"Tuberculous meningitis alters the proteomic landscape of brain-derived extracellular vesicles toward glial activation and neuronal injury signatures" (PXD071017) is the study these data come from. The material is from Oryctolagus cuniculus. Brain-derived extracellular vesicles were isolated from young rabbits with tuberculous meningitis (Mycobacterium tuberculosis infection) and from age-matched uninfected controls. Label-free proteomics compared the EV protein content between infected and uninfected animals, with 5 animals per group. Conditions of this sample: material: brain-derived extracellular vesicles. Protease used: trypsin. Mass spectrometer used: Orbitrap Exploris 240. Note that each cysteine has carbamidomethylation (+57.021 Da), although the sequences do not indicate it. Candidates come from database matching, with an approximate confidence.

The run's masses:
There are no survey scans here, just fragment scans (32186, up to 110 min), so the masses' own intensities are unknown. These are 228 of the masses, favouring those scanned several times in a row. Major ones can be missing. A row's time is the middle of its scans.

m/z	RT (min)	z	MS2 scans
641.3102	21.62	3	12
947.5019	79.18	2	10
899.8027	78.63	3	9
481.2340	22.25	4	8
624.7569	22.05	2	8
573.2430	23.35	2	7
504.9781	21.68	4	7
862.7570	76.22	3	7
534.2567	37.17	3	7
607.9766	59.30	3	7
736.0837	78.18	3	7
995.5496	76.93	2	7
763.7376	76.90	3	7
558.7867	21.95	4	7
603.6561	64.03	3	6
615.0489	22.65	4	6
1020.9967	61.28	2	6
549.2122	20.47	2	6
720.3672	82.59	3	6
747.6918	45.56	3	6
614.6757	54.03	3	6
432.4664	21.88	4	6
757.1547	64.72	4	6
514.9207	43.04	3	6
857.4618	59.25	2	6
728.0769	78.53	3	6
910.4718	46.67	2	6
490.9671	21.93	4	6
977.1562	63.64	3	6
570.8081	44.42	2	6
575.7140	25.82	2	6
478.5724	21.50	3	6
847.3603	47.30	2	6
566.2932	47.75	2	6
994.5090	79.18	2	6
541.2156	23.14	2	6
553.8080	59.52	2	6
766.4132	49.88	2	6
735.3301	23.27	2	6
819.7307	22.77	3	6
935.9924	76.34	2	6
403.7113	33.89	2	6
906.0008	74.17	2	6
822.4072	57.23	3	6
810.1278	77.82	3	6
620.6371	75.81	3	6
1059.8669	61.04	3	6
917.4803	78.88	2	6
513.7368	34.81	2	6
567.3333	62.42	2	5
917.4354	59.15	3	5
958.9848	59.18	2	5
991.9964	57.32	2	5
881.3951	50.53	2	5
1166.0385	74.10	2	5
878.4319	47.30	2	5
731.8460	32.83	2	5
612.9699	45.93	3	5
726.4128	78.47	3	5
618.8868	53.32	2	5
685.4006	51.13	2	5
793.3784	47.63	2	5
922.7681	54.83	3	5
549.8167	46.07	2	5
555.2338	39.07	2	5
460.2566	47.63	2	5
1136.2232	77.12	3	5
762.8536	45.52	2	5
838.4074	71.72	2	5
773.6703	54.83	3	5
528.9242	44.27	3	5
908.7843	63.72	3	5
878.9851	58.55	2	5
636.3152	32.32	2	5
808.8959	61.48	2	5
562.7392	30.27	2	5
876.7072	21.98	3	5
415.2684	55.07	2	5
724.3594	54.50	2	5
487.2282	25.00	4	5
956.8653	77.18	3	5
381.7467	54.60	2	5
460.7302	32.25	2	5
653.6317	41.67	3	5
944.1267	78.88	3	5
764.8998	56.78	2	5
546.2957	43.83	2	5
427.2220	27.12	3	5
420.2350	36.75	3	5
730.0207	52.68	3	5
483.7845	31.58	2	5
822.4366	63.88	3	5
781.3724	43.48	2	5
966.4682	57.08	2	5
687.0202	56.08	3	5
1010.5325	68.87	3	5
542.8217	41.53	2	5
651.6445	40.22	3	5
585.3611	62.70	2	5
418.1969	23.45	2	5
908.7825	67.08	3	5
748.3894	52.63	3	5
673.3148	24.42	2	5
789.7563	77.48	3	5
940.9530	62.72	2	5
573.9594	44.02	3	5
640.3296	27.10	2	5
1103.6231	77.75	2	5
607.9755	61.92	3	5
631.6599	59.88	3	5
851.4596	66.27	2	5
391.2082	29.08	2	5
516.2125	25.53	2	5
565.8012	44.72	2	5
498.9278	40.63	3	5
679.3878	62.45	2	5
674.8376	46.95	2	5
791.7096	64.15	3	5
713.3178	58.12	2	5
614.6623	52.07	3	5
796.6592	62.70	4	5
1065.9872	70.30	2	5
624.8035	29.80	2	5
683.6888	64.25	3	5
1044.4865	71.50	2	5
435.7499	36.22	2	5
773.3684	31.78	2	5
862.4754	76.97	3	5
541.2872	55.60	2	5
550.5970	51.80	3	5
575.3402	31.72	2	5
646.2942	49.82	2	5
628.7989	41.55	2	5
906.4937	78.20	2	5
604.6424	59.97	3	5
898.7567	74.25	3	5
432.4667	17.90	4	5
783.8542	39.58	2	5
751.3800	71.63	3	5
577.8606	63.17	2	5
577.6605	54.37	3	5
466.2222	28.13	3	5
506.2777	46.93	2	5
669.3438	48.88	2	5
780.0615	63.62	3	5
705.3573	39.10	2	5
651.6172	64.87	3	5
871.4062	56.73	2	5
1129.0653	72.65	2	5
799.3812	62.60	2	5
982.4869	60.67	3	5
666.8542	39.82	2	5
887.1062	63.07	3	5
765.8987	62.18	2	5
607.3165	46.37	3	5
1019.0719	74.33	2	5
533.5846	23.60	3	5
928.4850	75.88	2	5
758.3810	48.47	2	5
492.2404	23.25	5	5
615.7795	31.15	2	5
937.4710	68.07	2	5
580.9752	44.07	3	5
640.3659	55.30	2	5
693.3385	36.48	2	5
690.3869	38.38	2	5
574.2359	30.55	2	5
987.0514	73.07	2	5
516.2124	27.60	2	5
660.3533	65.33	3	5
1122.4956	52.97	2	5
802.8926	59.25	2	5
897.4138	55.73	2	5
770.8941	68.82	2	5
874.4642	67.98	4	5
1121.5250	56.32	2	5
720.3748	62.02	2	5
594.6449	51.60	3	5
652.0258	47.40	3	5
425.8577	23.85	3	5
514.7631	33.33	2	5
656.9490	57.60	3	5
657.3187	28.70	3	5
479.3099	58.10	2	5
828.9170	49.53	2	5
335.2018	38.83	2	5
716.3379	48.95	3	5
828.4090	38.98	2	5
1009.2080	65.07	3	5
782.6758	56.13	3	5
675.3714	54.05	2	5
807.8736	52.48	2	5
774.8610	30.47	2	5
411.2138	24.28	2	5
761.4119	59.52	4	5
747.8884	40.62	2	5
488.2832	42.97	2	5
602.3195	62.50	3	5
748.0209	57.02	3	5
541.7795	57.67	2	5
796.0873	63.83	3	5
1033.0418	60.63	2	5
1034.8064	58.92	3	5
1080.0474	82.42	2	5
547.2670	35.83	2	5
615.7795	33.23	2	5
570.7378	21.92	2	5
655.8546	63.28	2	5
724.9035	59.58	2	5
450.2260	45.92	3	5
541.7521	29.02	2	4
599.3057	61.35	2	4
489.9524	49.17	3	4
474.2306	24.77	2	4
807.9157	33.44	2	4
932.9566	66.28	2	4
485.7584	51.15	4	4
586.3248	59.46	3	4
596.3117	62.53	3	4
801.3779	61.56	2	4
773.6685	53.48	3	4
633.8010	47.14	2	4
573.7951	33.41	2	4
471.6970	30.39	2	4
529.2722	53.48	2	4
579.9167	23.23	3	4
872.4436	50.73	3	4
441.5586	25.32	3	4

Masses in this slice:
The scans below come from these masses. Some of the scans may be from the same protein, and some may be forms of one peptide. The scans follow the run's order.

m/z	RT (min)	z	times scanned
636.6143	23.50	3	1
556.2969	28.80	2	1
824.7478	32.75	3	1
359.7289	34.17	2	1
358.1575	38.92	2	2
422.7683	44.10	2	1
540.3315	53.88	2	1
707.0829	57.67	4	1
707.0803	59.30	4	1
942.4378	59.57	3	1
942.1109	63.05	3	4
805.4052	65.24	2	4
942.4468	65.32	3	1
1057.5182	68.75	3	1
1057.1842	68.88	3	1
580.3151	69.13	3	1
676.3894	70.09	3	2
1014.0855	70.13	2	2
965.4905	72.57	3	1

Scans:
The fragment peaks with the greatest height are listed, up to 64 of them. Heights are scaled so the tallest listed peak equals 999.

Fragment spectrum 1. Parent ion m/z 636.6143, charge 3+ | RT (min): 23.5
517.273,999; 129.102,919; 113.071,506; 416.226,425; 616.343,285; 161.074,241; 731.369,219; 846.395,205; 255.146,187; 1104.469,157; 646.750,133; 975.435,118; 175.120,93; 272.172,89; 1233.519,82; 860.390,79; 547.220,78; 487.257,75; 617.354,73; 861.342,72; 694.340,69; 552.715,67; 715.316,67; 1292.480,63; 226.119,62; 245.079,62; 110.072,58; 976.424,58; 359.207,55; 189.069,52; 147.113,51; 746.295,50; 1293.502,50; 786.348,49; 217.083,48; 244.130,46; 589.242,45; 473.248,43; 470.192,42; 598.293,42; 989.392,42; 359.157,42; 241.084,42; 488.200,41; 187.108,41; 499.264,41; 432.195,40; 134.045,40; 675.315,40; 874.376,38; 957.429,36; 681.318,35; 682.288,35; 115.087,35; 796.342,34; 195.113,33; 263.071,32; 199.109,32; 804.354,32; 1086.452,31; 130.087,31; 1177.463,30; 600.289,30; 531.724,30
First choice: GMKDDKEEEDDVTGSPR
Match confidence: very high, 99%
Competing matches: none found
Identified fragments: y1 +R (175.120); y2 +P (272.172); y3 +S (359.207); y4 +G (416.226); y5 +T (517.273); y6 +V (616.343); y7 +D (731.369); y8 +D (846.395); y9 +E (975.435); y10 +E (1104.469); y11 +E (1233.519); y12++ +K (681.318); y14++ +DD (796.342); y15++ +K (860.390); b2 +GM (189.069); b4 +KD (432.195); b5 +D (547.220); b6 +K (675.315); b7 +E (804.354); b9++ +EE (531.724); b10 +D (1177.463); b10++ (589.242); b11 +D (1292.480); b11++ (646.750); y2-NH3 (255.146); y5-H2O (499.264); y9-H2O (957.429); b7-H2O (786.348); a2 (161.074); internal ED-CO (217.083); internal KD (244.130); internal ED (245.079); internal KDD (359.157); internal DDKE (488.200)

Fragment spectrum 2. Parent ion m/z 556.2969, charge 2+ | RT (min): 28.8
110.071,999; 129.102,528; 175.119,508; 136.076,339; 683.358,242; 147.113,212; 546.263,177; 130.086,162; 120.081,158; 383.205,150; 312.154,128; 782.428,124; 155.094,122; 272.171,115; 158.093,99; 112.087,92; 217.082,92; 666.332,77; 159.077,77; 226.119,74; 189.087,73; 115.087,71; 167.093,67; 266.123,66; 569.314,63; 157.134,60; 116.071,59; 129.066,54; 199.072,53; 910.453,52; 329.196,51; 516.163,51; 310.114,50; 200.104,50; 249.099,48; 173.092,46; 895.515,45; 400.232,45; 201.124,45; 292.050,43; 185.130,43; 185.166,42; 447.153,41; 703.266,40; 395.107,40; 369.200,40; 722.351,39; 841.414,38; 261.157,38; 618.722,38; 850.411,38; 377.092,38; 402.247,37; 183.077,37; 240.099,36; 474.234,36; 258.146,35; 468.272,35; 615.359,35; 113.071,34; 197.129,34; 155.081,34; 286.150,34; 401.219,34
First choice: DTLVNTVGHR
Match confidence: very high, 99%
Competing matches: none found
Identified fragments: y1 +R (175.119); y3 +GH (369.200); y4 +V (468.272); y5 +T (569.314); y6 +N (683.358); y7 +V (782.428); y8 +L (895.515); b2 +DT (217.082); y1-NH3 (158.093); y6-NH3 (666.332); y7-NH3++ (383.205); b2-H2O (199.072); b3-H2O (312.154); a2 (189.087); internal TV (201.124); internal TVG (258.146); imm. H (110.071); imm. R-NH3 (112.087)

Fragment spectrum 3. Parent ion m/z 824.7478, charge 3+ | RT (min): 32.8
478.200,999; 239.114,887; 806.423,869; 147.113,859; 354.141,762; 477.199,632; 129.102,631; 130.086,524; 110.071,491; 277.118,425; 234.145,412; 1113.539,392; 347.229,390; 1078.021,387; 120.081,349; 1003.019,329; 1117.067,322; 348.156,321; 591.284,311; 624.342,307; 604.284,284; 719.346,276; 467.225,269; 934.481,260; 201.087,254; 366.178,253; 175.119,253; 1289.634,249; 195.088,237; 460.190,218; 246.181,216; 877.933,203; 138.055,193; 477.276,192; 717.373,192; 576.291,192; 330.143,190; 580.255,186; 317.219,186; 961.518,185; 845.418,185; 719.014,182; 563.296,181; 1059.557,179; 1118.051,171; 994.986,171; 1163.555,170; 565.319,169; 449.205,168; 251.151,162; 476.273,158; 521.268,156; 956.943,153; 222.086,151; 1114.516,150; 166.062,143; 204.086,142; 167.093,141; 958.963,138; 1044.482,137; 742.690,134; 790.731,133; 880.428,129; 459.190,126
First choice: no confident match
Some peaks fit a peptide that may have been co-isolated: THDLHIQSHISENRDEIEAVK (3+), giving y1 (147.113); b2 (239.114); y2 (246.181); y3 (317.219); b3 (354.141); b4 (467.225); b5 (604.284); b6 (717.373); y11 (1289.634)

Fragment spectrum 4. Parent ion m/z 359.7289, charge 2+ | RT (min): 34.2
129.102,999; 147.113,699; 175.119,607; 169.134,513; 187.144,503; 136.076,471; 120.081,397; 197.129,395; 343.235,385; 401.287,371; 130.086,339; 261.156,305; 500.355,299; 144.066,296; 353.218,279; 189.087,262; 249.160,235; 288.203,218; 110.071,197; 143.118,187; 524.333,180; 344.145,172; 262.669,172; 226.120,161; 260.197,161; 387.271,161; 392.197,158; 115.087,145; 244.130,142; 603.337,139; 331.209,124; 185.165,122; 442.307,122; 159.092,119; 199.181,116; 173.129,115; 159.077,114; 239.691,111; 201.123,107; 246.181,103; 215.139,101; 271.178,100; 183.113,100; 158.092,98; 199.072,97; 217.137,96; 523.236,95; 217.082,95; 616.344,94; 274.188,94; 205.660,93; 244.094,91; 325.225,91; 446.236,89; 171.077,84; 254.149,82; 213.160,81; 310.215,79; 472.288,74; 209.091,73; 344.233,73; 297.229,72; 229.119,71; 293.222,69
First choice: none found

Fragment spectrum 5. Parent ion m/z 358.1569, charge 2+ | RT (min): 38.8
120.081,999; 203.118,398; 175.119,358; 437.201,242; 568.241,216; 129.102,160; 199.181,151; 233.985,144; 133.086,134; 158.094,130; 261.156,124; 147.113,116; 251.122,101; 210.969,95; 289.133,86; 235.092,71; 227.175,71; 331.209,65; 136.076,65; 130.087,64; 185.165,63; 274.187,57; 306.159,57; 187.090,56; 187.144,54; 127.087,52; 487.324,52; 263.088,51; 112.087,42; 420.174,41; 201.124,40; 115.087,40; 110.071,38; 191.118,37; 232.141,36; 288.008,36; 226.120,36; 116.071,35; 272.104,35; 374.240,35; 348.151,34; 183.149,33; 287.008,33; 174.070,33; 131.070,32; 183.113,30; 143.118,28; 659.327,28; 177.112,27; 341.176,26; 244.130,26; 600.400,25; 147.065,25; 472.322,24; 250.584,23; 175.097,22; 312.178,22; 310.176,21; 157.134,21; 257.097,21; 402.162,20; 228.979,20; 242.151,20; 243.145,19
First choice: none found

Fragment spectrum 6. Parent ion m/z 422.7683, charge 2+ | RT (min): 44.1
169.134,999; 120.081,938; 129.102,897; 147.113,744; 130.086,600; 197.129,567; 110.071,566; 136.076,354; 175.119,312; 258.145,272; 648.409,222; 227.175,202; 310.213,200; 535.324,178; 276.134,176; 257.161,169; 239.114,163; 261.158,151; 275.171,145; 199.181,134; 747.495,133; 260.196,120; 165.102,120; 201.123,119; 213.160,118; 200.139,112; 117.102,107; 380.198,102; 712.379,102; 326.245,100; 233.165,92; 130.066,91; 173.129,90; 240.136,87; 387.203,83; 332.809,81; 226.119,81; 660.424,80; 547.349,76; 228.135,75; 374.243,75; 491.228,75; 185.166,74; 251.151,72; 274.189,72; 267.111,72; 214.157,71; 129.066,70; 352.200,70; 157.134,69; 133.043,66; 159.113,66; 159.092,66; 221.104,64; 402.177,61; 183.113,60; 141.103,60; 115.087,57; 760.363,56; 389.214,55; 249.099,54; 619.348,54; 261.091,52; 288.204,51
First choice: VPLIFQK
Match confidence: high, 90%
Competing matches: none found
Identified fragments: y1 +K (147.113); y2 +Q (275.171); y4 +IF (535.324); y5 +L (648.409); b2 +VP (197.129); b3 +L (310.213); y1-H2O (129.102); y1-NH3 (130.086); y2-H2O (257.161); y2-NH3 (258.145); a2 (169.134); internal LI-CO (199.181); internal LI (227.175); internal IF-CO (233.165); internal IF (261.158); internal FQ (276.134); internal LIF (374.243); imm. F (120.081)

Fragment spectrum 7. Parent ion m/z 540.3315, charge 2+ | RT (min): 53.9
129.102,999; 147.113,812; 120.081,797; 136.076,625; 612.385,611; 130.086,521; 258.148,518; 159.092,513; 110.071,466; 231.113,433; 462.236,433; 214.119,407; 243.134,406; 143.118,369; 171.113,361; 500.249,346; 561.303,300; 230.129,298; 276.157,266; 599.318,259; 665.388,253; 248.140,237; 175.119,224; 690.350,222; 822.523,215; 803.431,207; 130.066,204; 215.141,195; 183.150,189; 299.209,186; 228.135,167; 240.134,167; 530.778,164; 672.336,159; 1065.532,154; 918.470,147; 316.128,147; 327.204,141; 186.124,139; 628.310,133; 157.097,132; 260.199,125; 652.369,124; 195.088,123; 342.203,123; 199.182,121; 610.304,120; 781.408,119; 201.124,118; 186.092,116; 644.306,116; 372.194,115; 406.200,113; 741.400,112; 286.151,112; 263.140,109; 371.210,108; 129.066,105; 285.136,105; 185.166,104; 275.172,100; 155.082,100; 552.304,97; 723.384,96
First choice: GISPIPINLR
Match confidence: high, 90%
Competing matches: none found
Identified fragments: y1 +R (175.119); y5 (612.385); y7 +PI (822.523); b2 +GI (171.113); b3 +S (258.148); b3-H2O (240.134); a2 (143.118)
Apparently also in the isolation window: QFLEVWEK (2+), giving y1 (147.113); y2 (276.157); y3 (462.236); y4 (561.303); y5 (690.350); y6 (803.431)

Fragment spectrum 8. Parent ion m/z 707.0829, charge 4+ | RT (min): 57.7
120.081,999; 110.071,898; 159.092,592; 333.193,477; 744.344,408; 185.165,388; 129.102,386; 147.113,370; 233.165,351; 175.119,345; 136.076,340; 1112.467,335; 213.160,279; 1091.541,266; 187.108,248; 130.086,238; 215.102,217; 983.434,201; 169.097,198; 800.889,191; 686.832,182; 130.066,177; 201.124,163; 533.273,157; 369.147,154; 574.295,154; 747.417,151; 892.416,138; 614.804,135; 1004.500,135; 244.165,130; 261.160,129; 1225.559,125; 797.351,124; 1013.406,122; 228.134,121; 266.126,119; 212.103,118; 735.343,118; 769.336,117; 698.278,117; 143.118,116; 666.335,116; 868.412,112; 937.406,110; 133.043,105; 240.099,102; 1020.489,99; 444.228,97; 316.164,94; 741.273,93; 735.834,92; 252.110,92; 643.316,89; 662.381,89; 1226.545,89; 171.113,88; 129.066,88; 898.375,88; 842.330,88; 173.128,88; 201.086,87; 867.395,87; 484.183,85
First choice: VDTVNHMADELIN[+0.9840]SGHSDAATIAEWK
Match confidence: very high, 98%
Competing matches: none found
Identified fragments: y1 +K (147.113); y2 +W (333.193); y4 +AE (533.273); y6 +TI (747.417); y9 +DAA (1004.500); y10 +S (1091.541); y11++ +H (614.804); y12++ +G (643.316); y13++ +S (686.832); y14++ +N[+0.9840] (744.344); y15++ +I (800.889); b2 +VD (215.102); b7 (797.351); b8 +A (868.412); b9 +D (983.434); b10 +E (1112.467); b11 +L (1225.559); y1-H2O (129.102); y1-NH3 (130.086); y2-NH3 (316.164); y3-H2O (444.228); y14-H2O++ (735.343); y14-NH3++ (735.834); a2 (187.108); internal TV-CO (173.128); internal AE (201.086); internal TV (201.124); internal NH (252.110); imm. H (110.071); imm. W (159.092)

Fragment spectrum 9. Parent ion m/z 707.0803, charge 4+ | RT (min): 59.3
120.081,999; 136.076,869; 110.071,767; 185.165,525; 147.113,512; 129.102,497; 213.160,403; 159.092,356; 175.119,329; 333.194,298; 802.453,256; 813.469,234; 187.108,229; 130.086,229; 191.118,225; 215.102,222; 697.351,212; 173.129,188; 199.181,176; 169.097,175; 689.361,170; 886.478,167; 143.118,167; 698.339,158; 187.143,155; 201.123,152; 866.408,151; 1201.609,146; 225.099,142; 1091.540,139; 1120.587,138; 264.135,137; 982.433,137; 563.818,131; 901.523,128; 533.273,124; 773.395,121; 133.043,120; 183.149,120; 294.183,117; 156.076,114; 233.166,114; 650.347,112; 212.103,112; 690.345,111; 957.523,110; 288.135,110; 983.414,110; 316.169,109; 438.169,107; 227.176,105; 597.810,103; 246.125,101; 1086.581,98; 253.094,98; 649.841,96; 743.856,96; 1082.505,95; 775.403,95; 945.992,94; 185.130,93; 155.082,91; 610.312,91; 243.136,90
First choice: VDTVN[+0.9840]HMADELINSGHSDAATIAEWK
Match confidence: very low, 30%
Competing matches: VDTVNHMADELINSGHSDAATIAEWK via the M+1 peak (very low, 15%); VDTVNHMADELIN[+0.9840]SGHSDAATIAEWK (very low, 10%)
Identified fragments for the leading candidate: y1 +K (147.113); y2 +W (333.194); y4 +AE (533.273); y10 (1091.540); y14++ (743.856); b2 +VD (215.102); y1-H2O (129.102); y1-NH3 (130.086); y2-NH3 (316.169); a2 (187.108); imm. H (110.071); imm. W (159.092)

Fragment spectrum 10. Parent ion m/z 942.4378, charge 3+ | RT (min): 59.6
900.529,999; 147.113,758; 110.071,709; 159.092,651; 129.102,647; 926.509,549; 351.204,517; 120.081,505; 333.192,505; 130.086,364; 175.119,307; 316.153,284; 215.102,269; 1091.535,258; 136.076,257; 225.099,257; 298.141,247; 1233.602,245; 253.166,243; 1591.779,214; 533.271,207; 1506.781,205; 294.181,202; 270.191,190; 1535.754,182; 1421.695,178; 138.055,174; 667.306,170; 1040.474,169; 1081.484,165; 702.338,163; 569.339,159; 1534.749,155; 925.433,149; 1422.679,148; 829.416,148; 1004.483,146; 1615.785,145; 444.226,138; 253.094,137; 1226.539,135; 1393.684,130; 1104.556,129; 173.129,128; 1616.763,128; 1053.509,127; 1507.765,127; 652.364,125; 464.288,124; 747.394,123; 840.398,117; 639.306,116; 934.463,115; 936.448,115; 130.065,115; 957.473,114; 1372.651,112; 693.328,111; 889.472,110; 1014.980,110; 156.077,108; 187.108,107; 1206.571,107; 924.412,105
The same neutral mass as scan 8, at another charge, but 2 min later. A modification may sit on another residue here, which would move the fragments between the two sites. Shared peaks include scan 8's b2, y1, y2, y4 and y10.
First choice: VDTVN[+0.9840]HMADELINSGHSDAATIAEWK
Match confidence: high, 85%
Competing matches: none found
Identified fragments: y1 +K (147.113); y2 +W (333.192); y4 +AE (533.271); y6 +TI (747.394); y8 +AA (889.472); y10 +SD (1091.535); y13 +SGH (1372.651); b2 +VD (215.102); b3 +T (316.153); b6 +VN[+0.9840]H (667.306); b11 (1226.539); y1-H2O (129.102); y1-NH3 (130.086); y3-H2O (444.226); b3-H2O (298.141); b21-H2O++ (1081.484); a2 (187.108); a6 (639.306); precursor-H2O+++ (936.448); imm. H (110.071); imm. W (159.092)

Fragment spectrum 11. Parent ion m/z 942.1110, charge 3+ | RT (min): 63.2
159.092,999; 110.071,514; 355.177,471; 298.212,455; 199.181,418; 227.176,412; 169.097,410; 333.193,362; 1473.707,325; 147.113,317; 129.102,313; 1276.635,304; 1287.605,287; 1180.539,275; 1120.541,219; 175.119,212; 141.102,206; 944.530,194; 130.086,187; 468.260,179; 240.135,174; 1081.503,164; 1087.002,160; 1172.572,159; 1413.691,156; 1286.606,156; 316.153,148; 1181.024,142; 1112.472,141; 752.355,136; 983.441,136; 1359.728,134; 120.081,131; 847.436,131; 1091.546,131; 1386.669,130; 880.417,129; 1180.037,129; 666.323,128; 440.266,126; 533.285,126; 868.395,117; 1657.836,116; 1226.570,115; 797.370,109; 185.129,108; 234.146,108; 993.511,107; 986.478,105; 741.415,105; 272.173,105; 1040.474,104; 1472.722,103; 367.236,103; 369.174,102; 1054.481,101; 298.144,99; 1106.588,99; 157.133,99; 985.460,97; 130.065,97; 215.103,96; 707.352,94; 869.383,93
Relative to scan 10, the neutral mass is about 0.98 Da lighter. Shared peaks include scan 10's b2, b3, y1, y2 and y10. Shifted by that mass: that scan's b6 to 666.323.
First choice: VDTVNHMADELINSGHSDAATIAEWK
Match confidence: high, 90%
Competing matches: none found
Identified fragments: y1 +K (147.113); y2 +W (333.193); y10 (1091.546); b2 +VD (215.103); b3 +T (316.153); b6 +VNH (666.323); b7 +M (797.370); b8 +A (868.395); b9 +D (983.441); b10 +E (1112.472); y1-H2O (129.102); y1-NH3 (130.086); y9-H2O (986.478); b3-H2O (298.144); imm. H (110.071); imm. W (159.092)

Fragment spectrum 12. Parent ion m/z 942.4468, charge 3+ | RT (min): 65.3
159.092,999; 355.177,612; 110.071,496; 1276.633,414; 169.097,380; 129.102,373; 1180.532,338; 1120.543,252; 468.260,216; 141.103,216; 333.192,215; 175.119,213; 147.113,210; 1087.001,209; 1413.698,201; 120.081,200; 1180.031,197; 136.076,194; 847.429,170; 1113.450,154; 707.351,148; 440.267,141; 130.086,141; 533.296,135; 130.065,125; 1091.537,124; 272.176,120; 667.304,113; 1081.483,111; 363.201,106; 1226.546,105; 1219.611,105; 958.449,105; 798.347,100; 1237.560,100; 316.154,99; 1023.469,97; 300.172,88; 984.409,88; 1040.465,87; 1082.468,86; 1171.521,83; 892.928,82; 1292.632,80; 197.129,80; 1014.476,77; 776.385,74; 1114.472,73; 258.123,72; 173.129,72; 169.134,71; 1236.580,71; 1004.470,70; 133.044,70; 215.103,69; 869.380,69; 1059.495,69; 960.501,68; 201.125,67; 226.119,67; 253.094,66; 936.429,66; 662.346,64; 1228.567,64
Same neutral mass as scan 8, at another charge, but 8 min later. A modification may sit on another residue here, which would move the fragments between the two sites. The peaks in common include scan 8's b2, y1, y2 and y10.
First choice: VDTVN[+0.9840]HMADELINSGHSDAATIAEWK
Match confidence: high, 85%
Competing matches: none found
Identified fragments: y1 +K (147.113); y2 +W (333.192); y10 (1091.537); y19++ (1014.476); b2 +VD (215.103); b3 +T (316.154); b6 +VN[+0.9840]H (667.304); b7 +M (798.347); b8 +A (869.380); b9 +D (984.409); b10 +E (1113.450); b11 +L (1226.546); y1-H2O (129.102); y1-NH3 (130.086); b21-H2O++ (1081.483); precursor-H2O+++ (936.429); imm. H (110.071); imm. W (159.092)

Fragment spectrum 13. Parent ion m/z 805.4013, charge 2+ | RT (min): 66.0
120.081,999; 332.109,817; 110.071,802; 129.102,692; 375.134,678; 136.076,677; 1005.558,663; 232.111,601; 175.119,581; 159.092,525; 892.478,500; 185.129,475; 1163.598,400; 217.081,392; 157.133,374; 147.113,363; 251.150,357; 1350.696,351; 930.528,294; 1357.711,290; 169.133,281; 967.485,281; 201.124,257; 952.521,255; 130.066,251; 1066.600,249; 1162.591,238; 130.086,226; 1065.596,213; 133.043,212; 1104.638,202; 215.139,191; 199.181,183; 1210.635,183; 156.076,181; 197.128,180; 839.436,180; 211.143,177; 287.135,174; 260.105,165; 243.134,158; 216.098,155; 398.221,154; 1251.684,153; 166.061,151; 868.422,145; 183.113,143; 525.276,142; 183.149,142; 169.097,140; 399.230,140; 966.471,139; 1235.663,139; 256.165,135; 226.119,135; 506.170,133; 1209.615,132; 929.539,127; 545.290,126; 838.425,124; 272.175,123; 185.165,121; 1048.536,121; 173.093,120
First choice: CVDMVISELTSTVR
Match confidence: high, 90%
Competing matches: none found
Identified fragments: y1 +R (175.119); y8 (892.478); y9 +I (1005.558); y10 +V (1104.638); y11 +M (1235.663); y12 +D (1350.696); b2 +CV (260.105); b3 +D (375.134); b4 +M (506.170); a1 (133.043); a2 (232.111)

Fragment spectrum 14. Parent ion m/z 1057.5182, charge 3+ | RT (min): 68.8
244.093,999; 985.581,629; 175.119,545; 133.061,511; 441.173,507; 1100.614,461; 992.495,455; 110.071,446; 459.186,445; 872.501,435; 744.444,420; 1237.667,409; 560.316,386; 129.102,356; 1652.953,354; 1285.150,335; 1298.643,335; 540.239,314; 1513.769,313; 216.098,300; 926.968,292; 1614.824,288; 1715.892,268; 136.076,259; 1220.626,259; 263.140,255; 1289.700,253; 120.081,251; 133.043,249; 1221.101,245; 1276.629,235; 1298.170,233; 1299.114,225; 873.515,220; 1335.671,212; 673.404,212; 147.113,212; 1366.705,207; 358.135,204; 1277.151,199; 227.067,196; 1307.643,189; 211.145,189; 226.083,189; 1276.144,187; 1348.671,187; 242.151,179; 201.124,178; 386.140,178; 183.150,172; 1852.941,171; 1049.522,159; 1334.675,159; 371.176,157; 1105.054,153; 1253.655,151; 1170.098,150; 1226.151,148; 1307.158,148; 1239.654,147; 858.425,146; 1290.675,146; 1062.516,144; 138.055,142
First choice: DQNTVETLQRMHTTFEHDIQALGTQVR via the M+2 peak
Match confidence: moderate, 70%
Competing matches: DQNTVETLQ[+0.9840]RMHTTFEHDIQALGTQVR via the M+1 peak (very low, 25%)
Identified fragments for the leading candidate: y1 +R (175.119); y5 (560.316); y6 +L (673.404); y7 +A (744.444); y8 +Q (872.501); y9 +I (985.581); y10 +D (1100.614); y11 +H (1237.667); y12 +E (1366.705); y13 +F (1513.769); y14 +T (1614.824); y15 +T (1715.892); y15++ (858.425); y16 +H (1852.941); y16++ (926.968); y17++ +M (992.495); b2 +DQ (244.093); b3 +N (358.135); b4 +T (459.186); y11-NH3 (1220.626); b2-H2O (226.083); b2-NH3 (227.067); b4-H2O (441.173); b5-H2O (540.239); a2 (216.098); internal TV (201.124); internal LQ (242.151); imm. H (110.071); imm. F (120.081)

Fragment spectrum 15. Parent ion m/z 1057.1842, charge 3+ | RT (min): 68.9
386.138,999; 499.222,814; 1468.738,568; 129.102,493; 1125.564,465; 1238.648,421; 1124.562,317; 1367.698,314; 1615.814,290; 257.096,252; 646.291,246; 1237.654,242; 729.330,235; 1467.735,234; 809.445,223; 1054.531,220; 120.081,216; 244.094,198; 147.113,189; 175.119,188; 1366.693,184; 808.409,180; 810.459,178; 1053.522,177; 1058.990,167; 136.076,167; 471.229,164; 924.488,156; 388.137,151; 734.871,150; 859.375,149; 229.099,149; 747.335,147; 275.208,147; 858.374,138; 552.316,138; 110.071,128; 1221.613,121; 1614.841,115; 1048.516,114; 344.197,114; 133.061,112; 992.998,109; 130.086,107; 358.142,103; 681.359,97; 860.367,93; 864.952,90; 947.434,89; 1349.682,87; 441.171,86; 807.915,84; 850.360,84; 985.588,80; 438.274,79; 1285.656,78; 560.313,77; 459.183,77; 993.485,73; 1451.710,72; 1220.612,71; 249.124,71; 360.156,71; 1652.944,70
First choice: DQNTVETLQRMHTTFEHDIQALGTQVR via the M+1 peak
Match confidence: low, 50%
Competing matches: DQNTVETLQ[+0.9840]RMHTTFEHDIQALGTQVR (very low, 10%); DQNTVETLQRMHTTFEHDIQ[+0.9840]ALGTQVR (very low, 10%)
Identified fragments for the leading candidate: y1 +R (175.119); y5 (560.313); y9 (985.588); y11 +HD (1237.654); y12 +E (1366.693); y14 +TF (1614.841); y14++ (807.915); b2 +DQ (244.094); b3 +N (358.142); b4 +T (459.183); y12-NH3 (1349.682); y19-H2O++ (1125.564); b4-H2O (441.171); imm. H (110.071); imm. F (120.081); y11 isotope (1238.648); y12 isotope (1367.698)

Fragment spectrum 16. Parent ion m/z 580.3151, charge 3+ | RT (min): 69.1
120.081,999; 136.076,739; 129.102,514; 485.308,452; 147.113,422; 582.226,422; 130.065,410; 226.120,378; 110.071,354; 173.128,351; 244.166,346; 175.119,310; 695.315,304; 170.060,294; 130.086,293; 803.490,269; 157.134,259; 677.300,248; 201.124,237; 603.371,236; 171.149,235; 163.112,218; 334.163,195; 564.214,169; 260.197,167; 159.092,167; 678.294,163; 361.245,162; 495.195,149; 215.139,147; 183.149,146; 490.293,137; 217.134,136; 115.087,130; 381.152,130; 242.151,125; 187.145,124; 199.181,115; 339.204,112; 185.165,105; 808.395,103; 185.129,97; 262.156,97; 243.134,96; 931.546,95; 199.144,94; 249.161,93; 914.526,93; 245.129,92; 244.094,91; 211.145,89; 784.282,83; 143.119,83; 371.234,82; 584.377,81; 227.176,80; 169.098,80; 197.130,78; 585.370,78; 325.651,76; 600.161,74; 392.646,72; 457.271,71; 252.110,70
First choice: NEHNSILQSLLETLK
Match confidence: very high, 99%
Competing matches: none found
Identified fragments: y1 +K (147.113); y2 +L (260.197); y3 +T (361.245); y4 +E (490.293); y5 +L (603.371); y7 +SL (803.490); y8 +Q (931.546); b2 +NE (244.094); b3 +H (381.152); b4 +N (495.195); b5 +S (582.226); b6 +I (695.315); b7 +L (808.395); y1-H2O (129.102); y1-NH3 (130.086); y8-NH3 (914.526); y8-H2O++ (457.271); b5-H2O (564.214); b6-H2O (677.300); imm. H (110.071)

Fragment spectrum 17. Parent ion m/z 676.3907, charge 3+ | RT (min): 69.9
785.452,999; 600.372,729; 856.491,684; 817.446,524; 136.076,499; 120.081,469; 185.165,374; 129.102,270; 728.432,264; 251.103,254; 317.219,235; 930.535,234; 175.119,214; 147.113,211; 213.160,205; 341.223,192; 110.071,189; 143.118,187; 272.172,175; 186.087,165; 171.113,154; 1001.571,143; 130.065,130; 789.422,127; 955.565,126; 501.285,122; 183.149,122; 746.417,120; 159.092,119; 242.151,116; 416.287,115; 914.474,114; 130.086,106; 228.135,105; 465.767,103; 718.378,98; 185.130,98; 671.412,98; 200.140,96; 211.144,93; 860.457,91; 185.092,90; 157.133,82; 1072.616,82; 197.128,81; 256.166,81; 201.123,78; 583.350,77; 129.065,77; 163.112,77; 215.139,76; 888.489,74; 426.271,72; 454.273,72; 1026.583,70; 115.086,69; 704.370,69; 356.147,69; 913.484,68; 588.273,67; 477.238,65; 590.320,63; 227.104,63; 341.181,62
First choice: LVQIEYALAAVAGGAPSVGIK
Match confidence: very high, 99%
Competing matches: none found
Identified fragments: y1 +K (147.113); y3 +GI (317.219); y4 +V (416.287); y6 +PS (600.372); y7 +A (671.412); y8 +G (728.432); y9 +G (785.452); y10 +A (856.491); y11 +V (955.565); y12 +A (1026.583); b2 +LV (213.160); b3 +Q (341.223); b5 +IE (583.350); b6 +Y (746.417); b7 +A (817.446); b8 +L (930.535); b9 +A (1001.571); b10 +A (1072.616); y1-H2O (129.102); y1-NH3 (130.086); a2 (185.165); internal AG (129.065); internal AV-CO (143.118); internal AL-CO (157.133); internal AV (171.113); internal PS (185.092); internal AL (185.130); internal AGG (186.087); internal VQ-CO (200.140); internal VQ (228.135); internal QI (242.151); internal ALA (256.166); internal PSVG (341.181); internal IEYA (477.238); imm. Y (136.076)

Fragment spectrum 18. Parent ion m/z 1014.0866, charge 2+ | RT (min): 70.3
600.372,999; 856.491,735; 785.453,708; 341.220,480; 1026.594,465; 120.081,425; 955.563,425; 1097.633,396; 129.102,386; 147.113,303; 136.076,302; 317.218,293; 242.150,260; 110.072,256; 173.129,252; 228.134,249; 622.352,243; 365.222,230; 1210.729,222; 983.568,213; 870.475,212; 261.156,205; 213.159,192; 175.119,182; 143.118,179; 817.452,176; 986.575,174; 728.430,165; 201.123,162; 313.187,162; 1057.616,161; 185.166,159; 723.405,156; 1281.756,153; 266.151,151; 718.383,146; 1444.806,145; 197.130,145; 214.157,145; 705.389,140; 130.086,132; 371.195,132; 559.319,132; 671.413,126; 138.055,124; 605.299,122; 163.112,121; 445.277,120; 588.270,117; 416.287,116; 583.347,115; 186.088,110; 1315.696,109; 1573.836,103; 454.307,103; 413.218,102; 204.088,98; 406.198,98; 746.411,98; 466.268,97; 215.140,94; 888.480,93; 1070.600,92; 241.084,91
Same neutral mass as scan 17, at another charge and at about the same time. The peaks in common include scan 17's y4, y6, y7, y8, y9, y10, y11 and y12.
First choice: LVQIEYALAAVAGGAPSVGIK
Match confidence: high, 90%
Competing matches: none found
Identified fragments: y1 +K (147.113); y3 +GI (317.218); y4 +V (416.287); y6 +PS (600.372); y7 +A (671.413); y8 +G (728.430); y9 +G (785.453); y10 +A (856.491); y11 +V (955.563); y12 +A (1026.594); y13 +A (1097.633); y14 +L (1210.729); y15 +A (1281.756); y16 +Y (1444.806); b2 +LV (213.159); b3 +Q (341.220); b4 +I (454.307); b5 +E (583.347); b6 +Y (746.411); b7 +A (817.452); y1-H2O (129.102); y1-NH3 (130.086); b9-H2O (983.568); a2 (185.166); internal AGG (186.088); internal QI-CO (214.157); internal VQ (228.134); internal QI (242.150); internal AAVA (313.187); internal QIE (371.195); internal IEY (406.198); imm. Y (136.076)

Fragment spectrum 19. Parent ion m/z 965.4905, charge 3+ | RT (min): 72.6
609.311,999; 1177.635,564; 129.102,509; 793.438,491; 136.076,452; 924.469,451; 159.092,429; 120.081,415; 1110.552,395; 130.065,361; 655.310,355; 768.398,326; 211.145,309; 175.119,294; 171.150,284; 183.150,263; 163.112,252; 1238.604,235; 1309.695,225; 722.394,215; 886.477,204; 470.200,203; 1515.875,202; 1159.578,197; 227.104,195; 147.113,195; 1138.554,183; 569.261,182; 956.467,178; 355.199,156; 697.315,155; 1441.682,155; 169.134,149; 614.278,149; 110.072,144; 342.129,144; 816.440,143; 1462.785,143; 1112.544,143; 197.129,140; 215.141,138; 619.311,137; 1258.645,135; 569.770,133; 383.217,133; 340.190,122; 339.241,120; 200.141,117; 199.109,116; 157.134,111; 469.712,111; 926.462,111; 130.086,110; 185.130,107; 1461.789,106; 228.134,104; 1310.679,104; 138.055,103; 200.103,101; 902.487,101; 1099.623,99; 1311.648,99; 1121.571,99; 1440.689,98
First choice: VVPEDQVQSTALSVMAQWMAIPEHAR via the M+1 peak
Match confidence: high, 85%
Competing matches: none found
Identified fragments: y1 +R (175.119); y3 +HA (383.217); y5 +PE (609.311); y6 +I (722.394); y7 +A (793.438); y8 +M (924.469); y9 +W (1110.552); y10 +Q (1238.604); y12 +MA (1440.689); a2 (171.150); internal IPE (340.190); internal PED (342.129); internal PEDQV (569.261); internal PEDQVQ (697.315); imm. H (110.072); imm. W (159.092); y12 isotope (1441.682)

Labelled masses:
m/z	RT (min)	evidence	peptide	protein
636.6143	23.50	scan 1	GMKDDKEEEDDVTGSPR	ARRB1
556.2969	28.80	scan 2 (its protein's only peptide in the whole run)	DTLVNTVGHR	ECI1 (rests on one peptide)
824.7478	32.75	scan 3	unassigned	-
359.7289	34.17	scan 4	unassigned	-
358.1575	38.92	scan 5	unassigned	-
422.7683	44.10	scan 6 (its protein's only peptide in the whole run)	VPLIFQK	ARHGAP18 (rests on one peptide)
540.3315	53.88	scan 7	GISPIPINLR	a variant or close relative of DNM1
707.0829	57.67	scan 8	VDTVNHMADELIN[+0.9840]SGHSDAATIAEWK	Spectrin beta, non-erythrocytic 1 (A0A5F9C4N0)
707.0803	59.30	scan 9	VDTVN[+0.9840]HMADELINSGHSDAATIAEWK (only a guess)	Spectrin beta, non-erythrocytic 1 (A0A5F9C4N0), if the peptide is right
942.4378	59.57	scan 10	VDTVN[+0.9840]HMADELINSGHSDAATIAEWK	Spectrin beta, non-erythrocytic 1 (A0A5F9C4N0)
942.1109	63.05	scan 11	VDTVNHMADELINSGHSDAATIAEWK	Spectrin beta, non-erythrocytic 1 (A0A5F9C4N0)
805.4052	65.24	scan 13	CVDMVISELTSTVR	a variant or close relative of DNM1
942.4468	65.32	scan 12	VDTVN[+0.9840]HMADELINSGHSDAATIAEWK	Spectrin beta, non-erythrocytic 1 (A0A5F9C4N0)
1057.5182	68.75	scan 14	DQNTVETLQRMHTTFEHDIQALGTQVR via the M+2 peak (uncertain)	Spectrin beta, non-erythrocytic 1 (A0A5F9C4N0)
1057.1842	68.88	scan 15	DQNTVETLQRMHTTFEHDIQALGTQVR via the M+1 peak (uncertain)	Spectrin beta, non-erythrocytic 1 (A0A5F9C4N0), if the peptide is right
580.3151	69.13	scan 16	NEHNSILQSLLETLK	KLC1
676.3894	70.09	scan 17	LVQIEYALAAVAGGAPSVGIK	PSMA2
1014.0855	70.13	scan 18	LVQIEYALAAVAGGAPSVGIK	PSMA2
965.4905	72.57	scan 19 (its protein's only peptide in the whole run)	VVPEDQVQSTALSVMAQWMAIPEHAR via the M+1 peak	ECI1 (rests on one peptide)

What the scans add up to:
- Scans 2 and 19: 2 peptides of Enoyl-CoA delta isomerase 1, mitochondrial (ECI1, G1U0Y6). These scans cover residues 132-141 and 167-192 of its 243 residues.
- Scans 7 and 13: 2 peptides of Dynamin (DNM1, A0A5F9CA20) or of its close relatives.
- Scans 8, 10, 11, 12 and 14: 2 peptides of Spectrin beta, non-erythrocytic 1 (A0A5F9C4N0). These scans cover residues 85-110 and 165-191 of its 505 residues. Scans 9 and 15 may belong here too.